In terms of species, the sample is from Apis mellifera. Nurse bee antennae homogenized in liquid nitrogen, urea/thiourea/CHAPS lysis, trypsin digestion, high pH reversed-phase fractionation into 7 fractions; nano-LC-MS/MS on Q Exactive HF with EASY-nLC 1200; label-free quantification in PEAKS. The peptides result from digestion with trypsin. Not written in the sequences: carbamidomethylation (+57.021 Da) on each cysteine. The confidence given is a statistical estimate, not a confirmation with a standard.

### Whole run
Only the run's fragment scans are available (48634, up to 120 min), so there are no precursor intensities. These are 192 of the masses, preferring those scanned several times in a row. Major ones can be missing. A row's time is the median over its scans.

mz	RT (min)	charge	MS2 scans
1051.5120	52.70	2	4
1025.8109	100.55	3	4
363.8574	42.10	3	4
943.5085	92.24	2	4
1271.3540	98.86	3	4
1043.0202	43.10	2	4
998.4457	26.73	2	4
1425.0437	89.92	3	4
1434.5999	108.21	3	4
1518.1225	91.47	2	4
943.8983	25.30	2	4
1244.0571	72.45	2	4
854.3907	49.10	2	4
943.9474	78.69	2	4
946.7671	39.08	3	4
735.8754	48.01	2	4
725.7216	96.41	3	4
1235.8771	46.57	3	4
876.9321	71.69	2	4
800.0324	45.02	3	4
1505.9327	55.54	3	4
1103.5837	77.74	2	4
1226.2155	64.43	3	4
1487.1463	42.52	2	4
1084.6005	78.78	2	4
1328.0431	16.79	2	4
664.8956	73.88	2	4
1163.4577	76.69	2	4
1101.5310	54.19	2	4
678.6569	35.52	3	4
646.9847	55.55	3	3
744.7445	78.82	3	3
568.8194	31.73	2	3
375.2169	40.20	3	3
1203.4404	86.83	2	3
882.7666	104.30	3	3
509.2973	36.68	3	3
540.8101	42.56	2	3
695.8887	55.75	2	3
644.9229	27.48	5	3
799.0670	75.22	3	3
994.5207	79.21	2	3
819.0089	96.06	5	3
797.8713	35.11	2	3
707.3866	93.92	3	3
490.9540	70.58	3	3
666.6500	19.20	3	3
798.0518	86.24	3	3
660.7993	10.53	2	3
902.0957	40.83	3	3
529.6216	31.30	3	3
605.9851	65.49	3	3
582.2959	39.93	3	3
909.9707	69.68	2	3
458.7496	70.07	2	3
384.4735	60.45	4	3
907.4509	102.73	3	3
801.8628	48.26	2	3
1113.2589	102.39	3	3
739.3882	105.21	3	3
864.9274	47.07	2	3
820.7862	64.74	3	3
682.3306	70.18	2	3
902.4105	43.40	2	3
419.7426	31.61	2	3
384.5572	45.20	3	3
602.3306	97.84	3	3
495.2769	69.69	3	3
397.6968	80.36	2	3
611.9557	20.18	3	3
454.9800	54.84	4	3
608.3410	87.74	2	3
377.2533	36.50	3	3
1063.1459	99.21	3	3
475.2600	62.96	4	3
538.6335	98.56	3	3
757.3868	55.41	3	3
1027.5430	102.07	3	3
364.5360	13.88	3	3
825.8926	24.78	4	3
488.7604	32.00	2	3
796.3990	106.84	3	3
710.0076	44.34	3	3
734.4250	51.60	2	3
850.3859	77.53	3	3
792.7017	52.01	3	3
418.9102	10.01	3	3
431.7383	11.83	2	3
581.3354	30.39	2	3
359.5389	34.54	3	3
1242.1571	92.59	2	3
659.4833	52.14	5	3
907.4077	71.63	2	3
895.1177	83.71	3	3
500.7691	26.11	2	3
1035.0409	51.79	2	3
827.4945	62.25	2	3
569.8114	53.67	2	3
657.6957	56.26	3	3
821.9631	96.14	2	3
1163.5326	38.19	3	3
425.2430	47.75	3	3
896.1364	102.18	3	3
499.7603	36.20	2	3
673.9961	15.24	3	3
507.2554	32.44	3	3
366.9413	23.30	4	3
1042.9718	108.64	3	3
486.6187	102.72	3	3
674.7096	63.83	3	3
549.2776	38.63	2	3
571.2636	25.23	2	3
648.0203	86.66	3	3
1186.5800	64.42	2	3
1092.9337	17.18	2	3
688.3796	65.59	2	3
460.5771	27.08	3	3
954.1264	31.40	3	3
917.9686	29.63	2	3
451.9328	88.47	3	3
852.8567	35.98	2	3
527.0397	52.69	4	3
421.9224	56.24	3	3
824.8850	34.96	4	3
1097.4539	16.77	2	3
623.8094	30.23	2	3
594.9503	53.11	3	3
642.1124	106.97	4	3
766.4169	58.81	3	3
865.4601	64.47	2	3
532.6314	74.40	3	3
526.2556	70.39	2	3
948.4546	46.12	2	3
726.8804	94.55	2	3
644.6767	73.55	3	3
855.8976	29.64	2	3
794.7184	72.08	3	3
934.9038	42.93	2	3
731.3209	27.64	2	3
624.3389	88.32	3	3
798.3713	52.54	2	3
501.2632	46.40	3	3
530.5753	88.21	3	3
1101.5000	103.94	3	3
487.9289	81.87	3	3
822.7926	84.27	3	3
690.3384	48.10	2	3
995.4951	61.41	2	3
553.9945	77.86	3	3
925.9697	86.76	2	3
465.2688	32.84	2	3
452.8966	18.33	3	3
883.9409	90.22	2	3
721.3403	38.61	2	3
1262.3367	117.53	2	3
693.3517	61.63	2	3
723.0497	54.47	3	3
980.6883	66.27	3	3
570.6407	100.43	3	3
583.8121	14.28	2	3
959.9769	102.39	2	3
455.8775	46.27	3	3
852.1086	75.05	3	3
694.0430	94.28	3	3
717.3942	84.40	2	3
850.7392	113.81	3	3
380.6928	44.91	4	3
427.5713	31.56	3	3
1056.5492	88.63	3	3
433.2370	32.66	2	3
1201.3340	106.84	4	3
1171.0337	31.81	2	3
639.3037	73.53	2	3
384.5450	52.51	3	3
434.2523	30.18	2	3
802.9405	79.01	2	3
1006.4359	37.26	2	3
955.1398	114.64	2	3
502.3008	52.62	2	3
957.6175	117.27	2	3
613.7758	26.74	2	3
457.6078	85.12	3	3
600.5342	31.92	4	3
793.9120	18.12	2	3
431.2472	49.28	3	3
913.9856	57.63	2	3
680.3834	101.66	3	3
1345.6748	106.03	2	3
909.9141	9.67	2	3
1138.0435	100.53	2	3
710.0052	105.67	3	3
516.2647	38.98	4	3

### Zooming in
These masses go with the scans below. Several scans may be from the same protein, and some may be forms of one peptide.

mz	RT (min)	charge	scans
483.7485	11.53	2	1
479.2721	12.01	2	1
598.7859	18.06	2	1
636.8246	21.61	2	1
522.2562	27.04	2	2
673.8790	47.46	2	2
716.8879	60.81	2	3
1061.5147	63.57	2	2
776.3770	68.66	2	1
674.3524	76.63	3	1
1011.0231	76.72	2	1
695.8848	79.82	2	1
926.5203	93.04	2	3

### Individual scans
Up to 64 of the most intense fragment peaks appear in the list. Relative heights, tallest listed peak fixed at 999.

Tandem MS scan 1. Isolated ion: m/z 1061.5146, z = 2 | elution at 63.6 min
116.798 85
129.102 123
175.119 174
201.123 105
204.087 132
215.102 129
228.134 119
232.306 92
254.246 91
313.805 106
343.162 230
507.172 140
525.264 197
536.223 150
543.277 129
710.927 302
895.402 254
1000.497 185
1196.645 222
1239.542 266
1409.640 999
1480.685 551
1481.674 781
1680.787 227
Ion assignments:
m/z 175.119: y1
m/z 536.223: y4
m/z 895.402: y7
m/z 1239.542: y10
m/z 1409.640: y12
m/z 1480.685: y13
m/z 1680.787: y15
m/z 228.134: b3
m/z 343.162: b4
m/z 543.277: b6
m/z 525.264: b6-H2O
m/z 201.123: int(VT)
m/z 215.102: int(VD)
Candidate sequences:
1) AGVDVTVAGLTENPYVNCSR	near certain

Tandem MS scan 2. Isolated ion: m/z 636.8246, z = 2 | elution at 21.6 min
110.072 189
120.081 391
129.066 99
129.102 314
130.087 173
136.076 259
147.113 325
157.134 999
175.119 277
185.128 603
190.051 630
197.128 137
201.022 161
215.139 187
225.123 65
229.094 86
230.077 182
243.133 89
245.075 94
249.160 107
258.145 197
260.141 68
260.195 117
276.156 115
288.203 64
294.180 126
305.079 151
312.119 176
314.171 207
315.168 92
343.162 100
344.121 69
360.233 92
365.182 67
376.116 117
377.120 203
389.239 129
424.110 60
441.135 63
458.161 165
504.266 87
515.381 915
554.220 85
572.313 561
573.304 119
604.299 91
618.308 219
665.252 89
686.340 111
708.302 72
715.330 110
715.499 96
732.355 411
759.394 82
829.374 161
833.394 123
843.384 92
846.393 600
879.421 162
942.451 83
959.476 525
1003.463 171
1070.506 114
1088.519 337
Ion assignments:
m/z 147.113: y1
m/z 276.156: y2
m/z 389.239: y3
m/z 504.266: y4
m/z 618.308: y5
m/z 732.355: y6
m/z 846.393: y7
m/z 959.476: y8
m/z 1088.519: y9
m/z 185.128: b2
m/z 314.171: b3
m/z 129.102: y1-H2O
m/z 130.087: y1-NH3
m/z 258.145: y2-H2O
m/z 715.330: y6-NH3
m/z 829.374: y7-NH3
m/z 942.451: y8-NH3
m/z 1070.506: y9-H2O
m/z 157.134: a2
m/z 215.139: int(LE-CO)
m/z 225.123: int(LE-H2O)
m/z 229.094: int(NN)
m/z 230.077: int(ND)
m/z 243.133: int(LE)
m/z 343.162: int(NDI)
m/z 344.121: int(NND)
m/z 458.161: int(NNND)
Candidate sequences:
1) ALELNNNDIEK	near certain

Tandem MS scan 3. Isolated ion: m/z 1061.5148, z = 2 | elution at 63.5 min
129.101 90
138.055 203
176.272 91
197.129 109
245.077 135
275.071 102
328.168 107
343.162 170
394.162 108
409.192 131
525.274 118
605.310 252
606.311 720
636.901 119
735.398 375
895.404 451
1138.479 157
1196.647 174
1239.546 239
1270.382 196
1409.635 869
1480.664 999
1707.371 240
The same precursor as scan 1 and at about the same time. Recurring here: that scan's b4, y7, y10, y12 and y13.
Ion assignments:
m/z 895.404: y7
m/z 1138.479: y9
m/z 1239.546: y10
m/z 1409.635: y12
m/z 1480.664: y13
m/z 343.162: b4
m/z 525.274: b6-H2O
Candidate sequences:
1) AGVDVTVAGLTENPYVNCSR	very likely

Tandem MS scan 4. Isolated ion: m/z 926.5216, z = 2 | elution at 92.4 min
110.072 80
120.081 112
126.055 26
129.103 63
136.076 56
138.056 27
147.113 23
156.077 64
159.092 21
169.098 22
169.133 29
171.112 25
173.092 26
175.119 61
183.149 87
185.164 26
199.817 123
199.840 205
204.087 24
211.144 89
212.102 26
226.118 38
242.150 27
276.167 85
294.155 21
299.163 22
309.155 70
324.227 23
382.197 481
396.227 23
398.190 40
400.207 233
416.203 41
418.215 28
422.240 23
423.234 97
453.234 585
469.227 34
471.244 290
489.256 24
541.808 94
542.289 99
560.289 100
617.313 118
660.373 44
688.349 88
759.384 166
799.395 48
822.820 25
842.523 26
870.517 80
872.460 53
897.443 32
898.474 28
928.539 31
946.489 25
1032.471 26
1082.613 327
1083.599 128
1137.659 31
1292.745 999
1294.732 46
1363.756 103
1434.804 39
Ion assignments: -
Candidate sequences: unidentified

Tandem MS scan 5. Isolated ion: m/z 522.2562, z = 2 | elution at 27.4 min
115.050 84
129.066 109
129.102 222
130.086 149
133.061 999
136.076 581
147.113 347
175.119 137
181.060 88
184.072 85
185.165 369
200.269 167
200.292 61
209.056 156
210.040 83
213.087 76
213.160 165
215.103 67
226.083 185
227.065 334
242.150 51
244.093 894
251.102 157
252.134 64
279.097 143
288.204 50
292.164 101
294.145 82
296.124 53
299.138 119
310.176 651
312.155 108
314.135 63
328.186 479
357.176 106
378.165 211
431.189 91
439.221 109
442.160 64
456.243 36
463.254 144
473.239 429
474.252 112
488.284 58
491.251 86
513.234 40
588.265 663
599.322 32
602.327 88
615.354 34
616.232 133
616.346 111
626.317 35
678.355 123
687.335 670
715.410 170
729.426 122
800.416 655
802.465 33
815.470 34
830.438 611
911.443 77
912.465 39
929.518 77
Ion assignments:
m/z 147.113: y1
m/z 310.176: y2
m/z 473.239: y3
m/z 588.265: y4
m/z 687.335: y5
m/z 800.416: y6
m/z 244.093: b2
m/z 357.176: b3
m/z 456.243: b4
m/z 129.102: y1-H2O
m/z 130.086: y1-NH3
m/z 292.164: y2-H2O
m/z 911.443: y7-NH3
m/z 226.083: b2-H2O
m/z 227.065: b2-NH3
m/z 439.221: b4-NH3
m/z 215.103: int(VD)
m/z 242.150: int(QL)
m/z 251.102: int(DY-CO)
m/z 279.097: int(DY)
m/z 378.165: int(VDY)
m/z 442.160: int(DYY)
m/z 491.251: int(LVDY)
m/z 136.076: immonium Y
Candidate sequences:
1) DQLVDYYK	near certain
Likely interfering peptide: LVDLQVAER, 2+, precursor 521.80. Ions: y1 175.119, b2 213.160, b3 328.186, y5 602.327, y6 715.410, y7 830.438

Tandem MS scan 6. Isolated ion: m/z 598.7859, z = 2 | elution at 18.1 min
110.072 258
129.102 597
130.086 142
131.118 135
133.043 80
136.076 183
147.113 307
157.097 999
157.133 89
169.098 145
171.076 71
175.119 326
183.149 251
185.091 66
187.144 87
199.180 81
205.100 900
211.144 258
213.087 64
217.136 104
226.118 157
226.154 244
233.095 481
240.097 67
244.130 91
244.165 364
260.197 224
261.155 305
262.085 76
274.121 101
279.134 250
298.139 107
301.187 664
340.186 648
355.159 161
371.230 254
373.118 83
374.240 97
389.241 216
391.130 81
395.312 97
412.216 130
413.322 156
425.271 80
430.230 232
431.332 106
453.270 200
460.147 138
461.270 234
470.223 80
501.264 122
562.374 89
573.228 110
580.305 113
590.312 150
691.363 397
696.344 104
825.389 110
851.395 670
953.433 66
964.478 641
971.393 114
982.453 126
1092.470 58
Ion assignments:
m/z 147.113: y1
m/z 261.155: y2
m/z 374.240: y3
m/z 461.270: y4
m/z 590.312: y5
m/z 691.363: y6
m/z 851.395: y7
m/z 964.478: y8
m/z 233.095: b2
m/z 129.102: y1-H2O
m/z 130.086: y1-NH3
m/z 244.130: y2-NH3
m/z 205.100: a2
m/z 373.118: int(CTE-H2O)
m/z 391.130: int(CTE)
m/z 133.043: immonium C(cam)
Candidate sequences:
1) TMLCTESINK	near certain

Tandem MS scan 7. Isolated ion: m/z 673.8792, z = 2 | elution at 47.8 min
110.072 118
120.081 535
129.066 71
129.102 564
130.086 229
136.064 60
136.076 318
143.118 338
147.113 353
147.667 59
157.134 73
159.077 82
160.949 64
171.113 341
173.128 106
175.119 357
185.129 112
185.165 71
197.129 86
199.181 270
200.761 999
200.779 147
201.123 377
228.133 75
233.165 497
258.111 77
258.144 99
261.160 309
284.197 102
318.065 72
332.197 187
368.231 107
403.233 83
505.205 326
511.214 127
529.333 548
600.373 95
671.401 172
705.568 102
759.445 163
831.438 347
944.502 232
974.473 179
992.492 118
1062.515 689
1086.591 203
Ion assignments:
m/z 147.113: y1
m/z 529.333: y5
m/z 600.373: y6
m/z 671.401: y7
m/z 831.438: y8
m/z 1086.591: y11
m/z 261.160: b2
m/z 332.197: b3
m/z 403.233: b4
m/z 129.102: y1-H2O
m/z 130.086: y1-NH3
m/z 233.165: a2
m/z 120.081: immonium F
Candidate sequences:
1) FIAAICAAPTALK	near certain

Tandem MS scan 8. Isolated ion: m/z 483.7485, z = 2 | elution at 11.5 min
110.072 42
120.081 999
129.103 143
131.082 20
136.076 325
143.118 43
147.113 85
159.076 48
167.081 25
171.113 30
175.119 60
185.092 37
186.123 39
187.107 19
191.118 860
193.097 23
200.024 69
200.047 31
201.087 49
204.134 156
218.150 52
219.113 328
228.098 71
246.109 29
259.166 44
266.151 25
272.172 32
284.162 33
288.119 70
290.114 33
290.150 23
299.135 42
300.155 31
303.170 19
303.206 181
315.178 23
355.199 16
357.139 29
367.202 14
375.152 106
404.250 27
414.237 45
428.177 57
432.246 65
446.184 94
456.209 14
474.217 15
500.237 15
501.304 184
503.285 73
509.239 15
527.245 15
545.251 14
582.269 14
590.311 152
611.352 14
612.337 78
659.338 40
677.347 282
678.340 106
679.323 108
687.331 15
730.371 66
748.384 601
Ion assignments:
m/z 147.113: y1
m/z 204.134: y2
m/z 303.206: y3
m/z 432.246: y4
m/z 503.285: y5
m/z 590.311: y6
m/z 677.347: y7
m/z 748.384: y8
m/z 219.113: b2
m/z 290.150: b3
m/z 129.103: y1-H2O
m/z 186.123: y2-H2O
m/z 187.107: y2-NH3
m/z 414.237: y4-H2O
m/z 659.338: y7-H2O
m/z 730.371: y8-H2O
m/z 191.118: a2
m/z 131.082: int(AS-CO)
m/z 159.076: int(AS)
m/z 201.087: int(AE)
m/z 228.098: int(ASS-H2O)
m/z 246.109: int(ASS)
m/z 288.119: int(SAE)
m/z 300.155: int(AEV)
m/z 375.152: int(SSAE)
m/z 120.081: immonium F
Candidate sequences:
1) AFASSAEVGK	near certain

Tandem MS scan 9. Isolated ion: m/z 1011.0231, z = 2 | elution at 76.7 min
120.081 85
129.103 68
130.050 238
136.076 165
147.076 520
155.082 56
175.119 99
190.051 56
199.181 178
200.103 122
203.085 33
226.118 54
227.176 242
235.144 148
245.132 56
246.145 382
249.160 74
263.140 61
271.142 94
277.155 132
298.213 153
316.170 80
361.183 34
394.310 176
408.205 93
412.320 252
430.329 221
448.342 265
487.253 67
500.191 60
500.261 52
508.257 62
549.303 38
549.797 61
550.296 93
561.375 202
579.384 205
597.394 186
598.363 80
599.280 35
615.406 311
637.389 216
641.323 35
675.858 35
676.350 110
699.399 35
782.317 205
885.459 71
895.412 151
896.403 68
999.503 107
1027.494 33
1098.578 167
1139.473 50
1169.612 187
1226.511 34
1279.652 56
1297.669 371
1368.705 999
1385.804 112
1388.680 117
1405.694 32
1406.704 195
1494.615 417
Ion assignments:
m/z 147.076: y1
m/z 246.145: y2
m/z 227.176: b2
m/z 598.363: b5
m/z 699.399: b6
m/z 885.459: b8
m/z 999.503: b9
m/z 500.261: b9²⁺
m/z 1098.578: b10
m/z 549.797: b10²⁺
m/z 1169.612: b11
m/z 1297.669: b12
m/z 1368.705: b13
m/z 130.050: y1-NH3
m/z 1405.694: y13-H2O
m/z 1279.652: b12-H2O
m/z 675.858: b13-H2O²⁺
m/z 676.350: b13-NH3²⁺
m/z 199.181: a2
m/z 200.103: int(AQ)
m/z 203.085: int(AM)
m/z 235.144: int(YV-CO)
m/z 245.132: int(ML)
m/z 249.160: int(LY-CO)
m/z 263.140: int(YV)
m/z 271.142: int(AQA)
m/z 277.155: int(LY)
m/z 316.170: int(AML)
m/z 136.076: immonium Y
Candidate sequences:
1) LIDKQTADNVAQAMLYVQ	near certain

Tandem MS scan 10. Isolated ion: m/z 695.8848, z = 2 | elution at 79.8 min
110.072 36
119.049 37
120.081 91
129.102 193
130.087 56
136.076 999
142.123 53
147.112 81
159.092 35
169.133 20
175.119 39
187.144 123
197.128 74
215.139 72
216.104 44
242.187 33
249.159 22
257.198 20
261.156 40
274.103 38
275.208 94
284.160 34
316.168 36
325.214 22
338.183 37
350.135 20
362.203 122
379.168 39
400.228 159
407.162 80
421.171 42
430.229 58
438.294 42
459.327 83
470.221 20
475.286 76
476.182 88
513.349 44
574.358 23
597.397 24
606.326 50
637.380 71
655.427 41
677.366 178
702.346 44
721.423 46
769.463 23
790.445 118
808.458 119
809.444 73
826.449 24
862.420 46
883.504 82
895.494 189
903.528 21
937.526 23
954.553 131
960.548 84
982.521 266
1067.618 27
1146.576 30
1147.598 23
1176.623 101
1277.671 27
Ion assignments:
m/z 147.112: y1
m/z 261.156: y2
m/z 362.203: y3
m/z 475.286: y4
m/z 606.326: y5
m/z 677.366: y6
m/z 790.445: y7
m/z 903.528: y8
m/z 960.548: y9
m/z 1176.623: y11
m/z 1277.671: y12
m/z 215.139: b2
m/z 129.102: y1-H2O
m/z 130.087: y1-NH3
m/z 197.128: b2-H2O
m/z 284.160: b3-H2O
m/z 470.221: b5-H2O
m/z 187.144: a2
m/z 274.103: int(SEG)
m/z 316.168: int(IAM)
Candidate sequences:
1) ITSEGLIAMITNK	near certain

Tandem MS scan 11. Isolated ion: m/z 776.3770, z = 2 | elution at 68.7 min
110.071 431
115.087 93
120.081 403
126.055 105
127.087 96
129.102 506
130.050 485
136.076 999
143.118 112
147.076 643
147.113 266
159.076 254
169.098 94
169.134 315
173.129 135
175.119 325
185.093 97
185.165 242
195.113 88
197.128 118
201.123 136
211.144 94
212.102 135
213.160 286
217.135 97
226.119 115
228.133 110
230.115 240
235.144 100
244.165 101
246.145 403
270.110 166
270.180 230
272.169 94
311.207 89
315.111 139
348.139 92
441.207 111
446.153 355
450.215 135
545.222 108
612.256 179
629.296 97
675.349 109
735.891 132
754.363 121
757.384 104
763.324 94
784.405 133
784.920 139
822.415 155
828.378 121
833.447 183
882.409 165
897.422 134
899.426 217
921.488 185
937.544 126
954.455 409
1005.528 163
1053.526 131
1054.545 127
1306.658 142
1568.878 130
Against scan 9, the neutral mass is about 469.29 Da lighter. Shared peaks include scan 9's y1 and y2. Shifted by that mass: scan 9's b6 to 230.115 (b2 here), b10 to 629.296 (b6 here), b12 to 828.378 (b8 here), b13 to 899.426 (b9 here).
Ion assignments:
m/z 147.076: y1
m/z 246.145: y2
m/z 230.115: b2
m/z 629.296: b6
m/z 828.378: b8
m/z 899.426: b9
m/z 130.050: y1-NH3
m/z 228.133: y2-H2O
m/z 212.102: b2-H2O
m/z 612.256: b6-NH3
m/z 882.409: b9-NH3
m/z 136.076: immonium Y
Candidate sequences:
1) QTADNVAQAMLYVQ	very likely

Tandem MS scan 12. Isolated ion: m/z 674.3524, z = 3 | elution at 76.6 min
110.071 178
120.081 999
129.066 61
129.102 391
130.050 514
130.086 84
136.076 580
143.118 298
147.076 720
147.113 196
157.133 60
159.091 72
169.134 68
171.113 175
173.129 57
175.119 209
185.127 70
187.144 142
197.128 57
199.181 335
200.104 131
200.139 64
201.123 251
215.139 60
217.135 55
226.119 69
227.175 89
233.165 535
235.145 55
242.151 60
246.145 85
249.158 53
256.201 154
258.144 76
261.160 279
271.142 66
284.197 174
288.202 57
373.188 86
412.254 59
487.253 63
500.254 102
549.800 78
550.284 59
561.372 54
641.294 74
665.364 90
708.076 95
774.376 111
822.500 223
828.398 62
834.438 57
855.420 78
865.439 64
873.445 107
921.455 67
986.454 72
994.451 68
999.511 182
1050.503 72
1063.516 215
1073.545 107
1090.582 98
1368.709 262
Same neutral mass as scan 9, in a different charge state and at about the same time. Shared peaks include scan 9's b2, b9, b9²⁺, b13, y1 and y2.
Ion assignments:
m/z 147.076: y1
m/z 246.145: y2
m/z 227.175: b2
m/z 999.511: b9
m/z 500.254: b9²⁺
m/z 1368.709: b13
m/z 129.066: y1-H2O
m/z 130.050: y1-NH3
m/z 199.181: a2
m/z 271.142: int(AQA)
m/z 136.076: immonium Y
Candidate sequences:
1) LIDKQTADNVAQAMLYVQ	very likely

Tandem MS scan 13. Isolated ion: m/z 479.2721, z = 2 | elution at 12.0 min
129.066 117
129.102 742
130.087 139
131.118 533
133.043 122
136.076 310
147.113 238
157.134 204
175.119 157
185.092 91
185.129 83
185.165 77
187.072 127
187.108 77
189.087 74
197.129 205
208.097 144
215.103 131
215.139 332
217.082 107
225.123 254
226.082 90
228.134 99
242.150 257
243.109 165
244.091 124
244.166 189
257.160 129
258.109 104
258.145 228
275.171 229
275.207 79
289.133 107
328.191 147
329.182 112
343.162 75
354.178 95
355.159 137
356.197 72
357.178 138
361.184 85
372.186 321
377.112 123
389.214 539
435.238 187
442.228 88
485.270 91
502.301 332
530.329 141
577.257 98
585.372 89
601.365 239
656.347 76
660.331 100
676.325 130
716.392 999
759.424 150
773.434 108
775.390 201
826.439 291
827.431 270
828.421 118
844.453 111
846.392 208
Ion assignments:
m/z 147.113: y1
m/z 275.171: y2
m/z 389.214: y3
m/z 502.301: y4
m/z 601.365: y5
m/z 716.392: y6
m/z 844.453: y7
m/z 242.150: b2
m/z 357.178: b3
m/z 129.102: y1-H2O
m/z 130.087: y1-NH3
m/z 257.160: y2-H2O
m/z 258.145: y2-NH3
m/z 372.186: y3-NH3
m/z 485.270: y4-NH3
m/z 826.439: y7-H2O
m/z 827.431: y7-NH3
m/z 225.123: b2-NH3
m/z 329.182: a3
m/z 187.108: int(DV-CO)
m/z 215.103: int(DV)
m/z 228.134: int(IN)
m/z 243.109: int(NQ)
m/z 244.091: int(QD)
m/z 343.162: int(QDV)
m/z 442.228: int(DVIN)
Candidate sequences:
1) LQDVINQK	near certain

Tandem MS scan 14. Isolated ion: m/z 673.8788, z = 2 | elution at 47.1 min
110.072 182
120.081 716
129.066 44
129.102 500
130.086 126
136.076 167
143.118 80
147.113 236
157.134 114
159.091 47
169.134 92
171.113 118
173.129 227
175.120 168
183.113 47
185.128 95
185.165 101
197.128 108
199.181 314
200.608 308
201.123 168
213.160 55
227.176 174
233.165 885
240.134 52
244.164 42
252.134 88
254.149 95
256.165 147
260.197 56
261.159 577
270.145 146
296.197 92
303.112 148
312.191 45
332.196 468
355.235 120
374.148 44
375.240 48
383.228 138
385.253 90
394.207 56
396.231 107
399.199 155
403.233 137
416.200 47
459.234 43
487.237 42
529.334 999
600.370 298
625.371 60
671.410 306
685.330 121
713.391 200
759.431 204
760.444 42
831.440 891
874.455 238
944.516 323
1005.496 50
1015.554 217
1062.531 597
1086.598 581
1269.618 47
Same precursor as scan 7. Shared peaks include scan 7's b3, b4, y1, y5, y6, y7, y8 and y11.
Ion assignments:
m/z 147.113: y1
m/z 260.197: y2
m/z 529.334: y5
m/z 600.370: y6
m/z 671.410: y7
m/z 831.440: y8
m/z 944.516: y9
m/z 1015.554: y10
m/z 1086.598: y11
m/z 261.159: b2
m/z 332.196: b3
m/z 403.233: b4
m/z 129.102: y1-H2O
m/z 130.086: y1-NH3
m/z 233.165: a2
m/z 375.240: a4
m/z 157.134: int(IA-CO)
m/z 185.128: int(IA)
m/z 240.134: int(AAP)
m/z 252.134: int(APT-H2O)
m/z 256.165: int(IAA)
m/z 270.145: int(APT)
m/z 303.112: int(CAA)
m/z 383.228: int(PTAL)
m/z 120.081: immonium F
Candidate sequences:
1) FIAAICAAPTALK	near certain

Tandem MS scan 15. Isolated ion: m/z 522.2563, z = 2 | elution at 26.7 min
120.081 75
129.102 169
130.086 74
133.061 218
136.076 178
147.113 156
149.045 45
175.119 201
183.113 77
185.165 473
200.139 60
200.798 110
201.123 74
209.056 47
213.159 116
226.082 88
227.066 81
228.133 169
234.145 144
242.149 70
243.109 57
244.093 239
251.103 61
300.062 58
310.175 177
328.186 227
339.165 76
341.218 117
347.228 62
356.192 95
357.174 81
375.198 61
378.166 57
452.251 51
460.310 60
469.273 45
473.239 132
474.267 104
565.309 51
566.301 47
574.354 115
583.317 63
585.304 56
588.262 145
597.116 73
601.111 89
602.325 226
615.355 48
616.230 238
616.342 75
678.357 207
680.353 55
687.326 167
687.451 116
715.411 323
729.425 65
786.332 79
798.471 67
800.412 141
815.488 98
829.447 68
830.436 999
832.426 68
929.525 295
The same precursor as scan 5. Shared peaks include that scan's b2, b3, y1, y2, y3, y4, y5 and y6.
Ion assignments:
m/z 147.113: y1
m/z 310.175: y2
m/z 473.239: y3
m/z 588.262: y4
m/z 687.326: y5
m/z 800.412: y6
m/z 244.093: b2
m/z 357.174: b3
m/z 129.102: y1-H2O
m/z 130.086: y1-NH3
m/z 226.082: b2-H2O
m/z 227.066: b2-NH3
m/z 339.165: b3-H2O
m/z 341.218: int(QLV)
m/z 378.166: int(VDY)
m/z 136.076: immonium Y
Candidate sequences:
1) DQLVDYYK	near certain
Likely interfering peptide: LVDLQVAER, 2+, precursor 521.80. Ions: y1 175.119, b2 213.159, b3 328.186, y3 375.198, y4 474.267, y5 602.325, y6 715.411, y7 830.436

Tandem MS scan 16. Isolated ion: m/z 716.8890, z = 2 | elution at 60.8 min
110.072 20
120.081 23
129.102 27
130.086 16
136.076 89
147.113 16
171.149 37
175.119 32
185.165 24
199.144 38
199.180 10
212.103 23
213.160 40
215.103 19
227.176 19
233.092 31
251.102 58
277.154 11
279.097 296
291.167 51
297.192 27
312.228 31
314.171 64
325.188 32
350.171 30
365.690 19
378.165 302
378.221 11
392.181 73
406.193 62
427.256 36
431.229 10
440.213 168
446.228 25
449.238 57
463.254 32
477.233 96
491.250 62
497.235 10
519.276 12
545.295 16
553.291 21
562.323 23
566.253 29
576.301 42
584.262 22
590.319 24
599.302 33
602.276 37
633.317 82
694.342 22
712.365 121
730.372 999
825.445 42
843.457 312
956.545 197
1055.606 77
Ion assignments:
m/z 147.113: y1
m/z 291.167: y3
m/z 406.193: y4
m/z 519.276: y5
m/z 576.301: y6
m/z 633.317: y7
m/z 730.372: y8
m/z 365.690: y8²⁺
m/z 843.457: y9
m/z 956.545: y10
m/z 1055.606: y11
m/z 279.097: b2
m/z 378.165: b3
m/z 477.233: b4
m/z 590.319: b5
m/z 129.102: y1-H2O
m/z 130.086: y1-NH3
m/z 712.365: y8-H2O
m/z 825.445: y9-H2O
m/z 251.102: a2
m/z 350.171: a3
m/z 449.238: a4
m/z 562.323: a5
m/z 171.149: int(VV-CO)
m/z 185.165: int(VI-CO)
m/z 199.144: int(VV)
m/z 199.180: int(IL-CO)
m/z 212.103: int(PGG)
m/z 213.160: int(VI)
m/z 215.103: int(DV)
m/z 227.176: int(IL)
m/z 312.228: int(VVI)
m/z 314.171: int(DVV)
m/z 325.188: int(LPGG)
m/z 427.256: int(DVVI)
m/z 440.213: int(PGGLD)
m/z 497.235: int(PGGLDG)
m/z 136.076: immonium Y
Candidate sequences:
1) YDVVILPGGLDGSK	near certain

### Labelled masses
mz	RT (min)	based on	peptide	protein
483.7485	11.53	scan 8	AFASSAEVGK	Protein dj-1beta (A0A7M7GPV3)
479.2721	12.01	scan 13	LQDVINQK	Protein dj-1beta (A0A7M7GPV3)
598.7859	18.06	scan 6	TMLCTESINK	Elongation factor Ts, mitochondrial (A0A7M7GU89)
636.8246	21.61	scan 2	ALELNNNDIEK	Elongation factor Ts, mitochondrial (A0A7M7GU89)
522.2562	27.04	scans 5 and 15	DQLVDYYK	Protein dj-1beta (A0A7M7GPV3)
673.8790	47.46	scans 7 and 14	FIAAICAAPTALK	Protein dj-1beta (A0A7M7GPV3)
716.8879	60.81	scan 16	YDVVILPGGLDGSK	Protein dj-1beta (A0A7M7GPV3)
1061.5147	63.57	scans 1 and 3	AGVDVTVAGLTENPYVNCSR	Protein dj-1beta (A0A7M7GPV3)
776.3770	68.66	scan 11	QTADNVAQAMLYVQ	Protein dj-1beta (A0A7M7GPV3)
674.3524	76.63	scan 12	LIDKQTADNVAQAMLYVQ	Protein dj-1beta (A0A7M7GPV3)
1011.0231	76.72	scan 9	LIDKQTADNVAQAMLYVQ	Protein dj-1beta (A0A7M7GPV3)
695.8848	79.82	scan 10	ITSEGLIAMITNK	Elongation factor Ts, mitochondrial (A0A7M7GU89)
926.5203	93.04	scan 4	unlabelled	-

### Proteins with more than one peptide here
- Scans 1, 3, 5, 7, 8, 9, 11, 12, 13, 14, 15 and 16: 8 peptides of Protein dj-1beta (LOC551882, A0A7M7GPV3). These scans cover residues 65-84, 94-125, 136-148, 166-173 and 205-222 of its 222 residues.
- Scans 2, 6 and 10: 3 peptides of Elongation factor Ts, mitochondrial (408352, A0A7M7GU89). These scans cover residues 42-52, 76-88 and 136-145 of its 302 residues.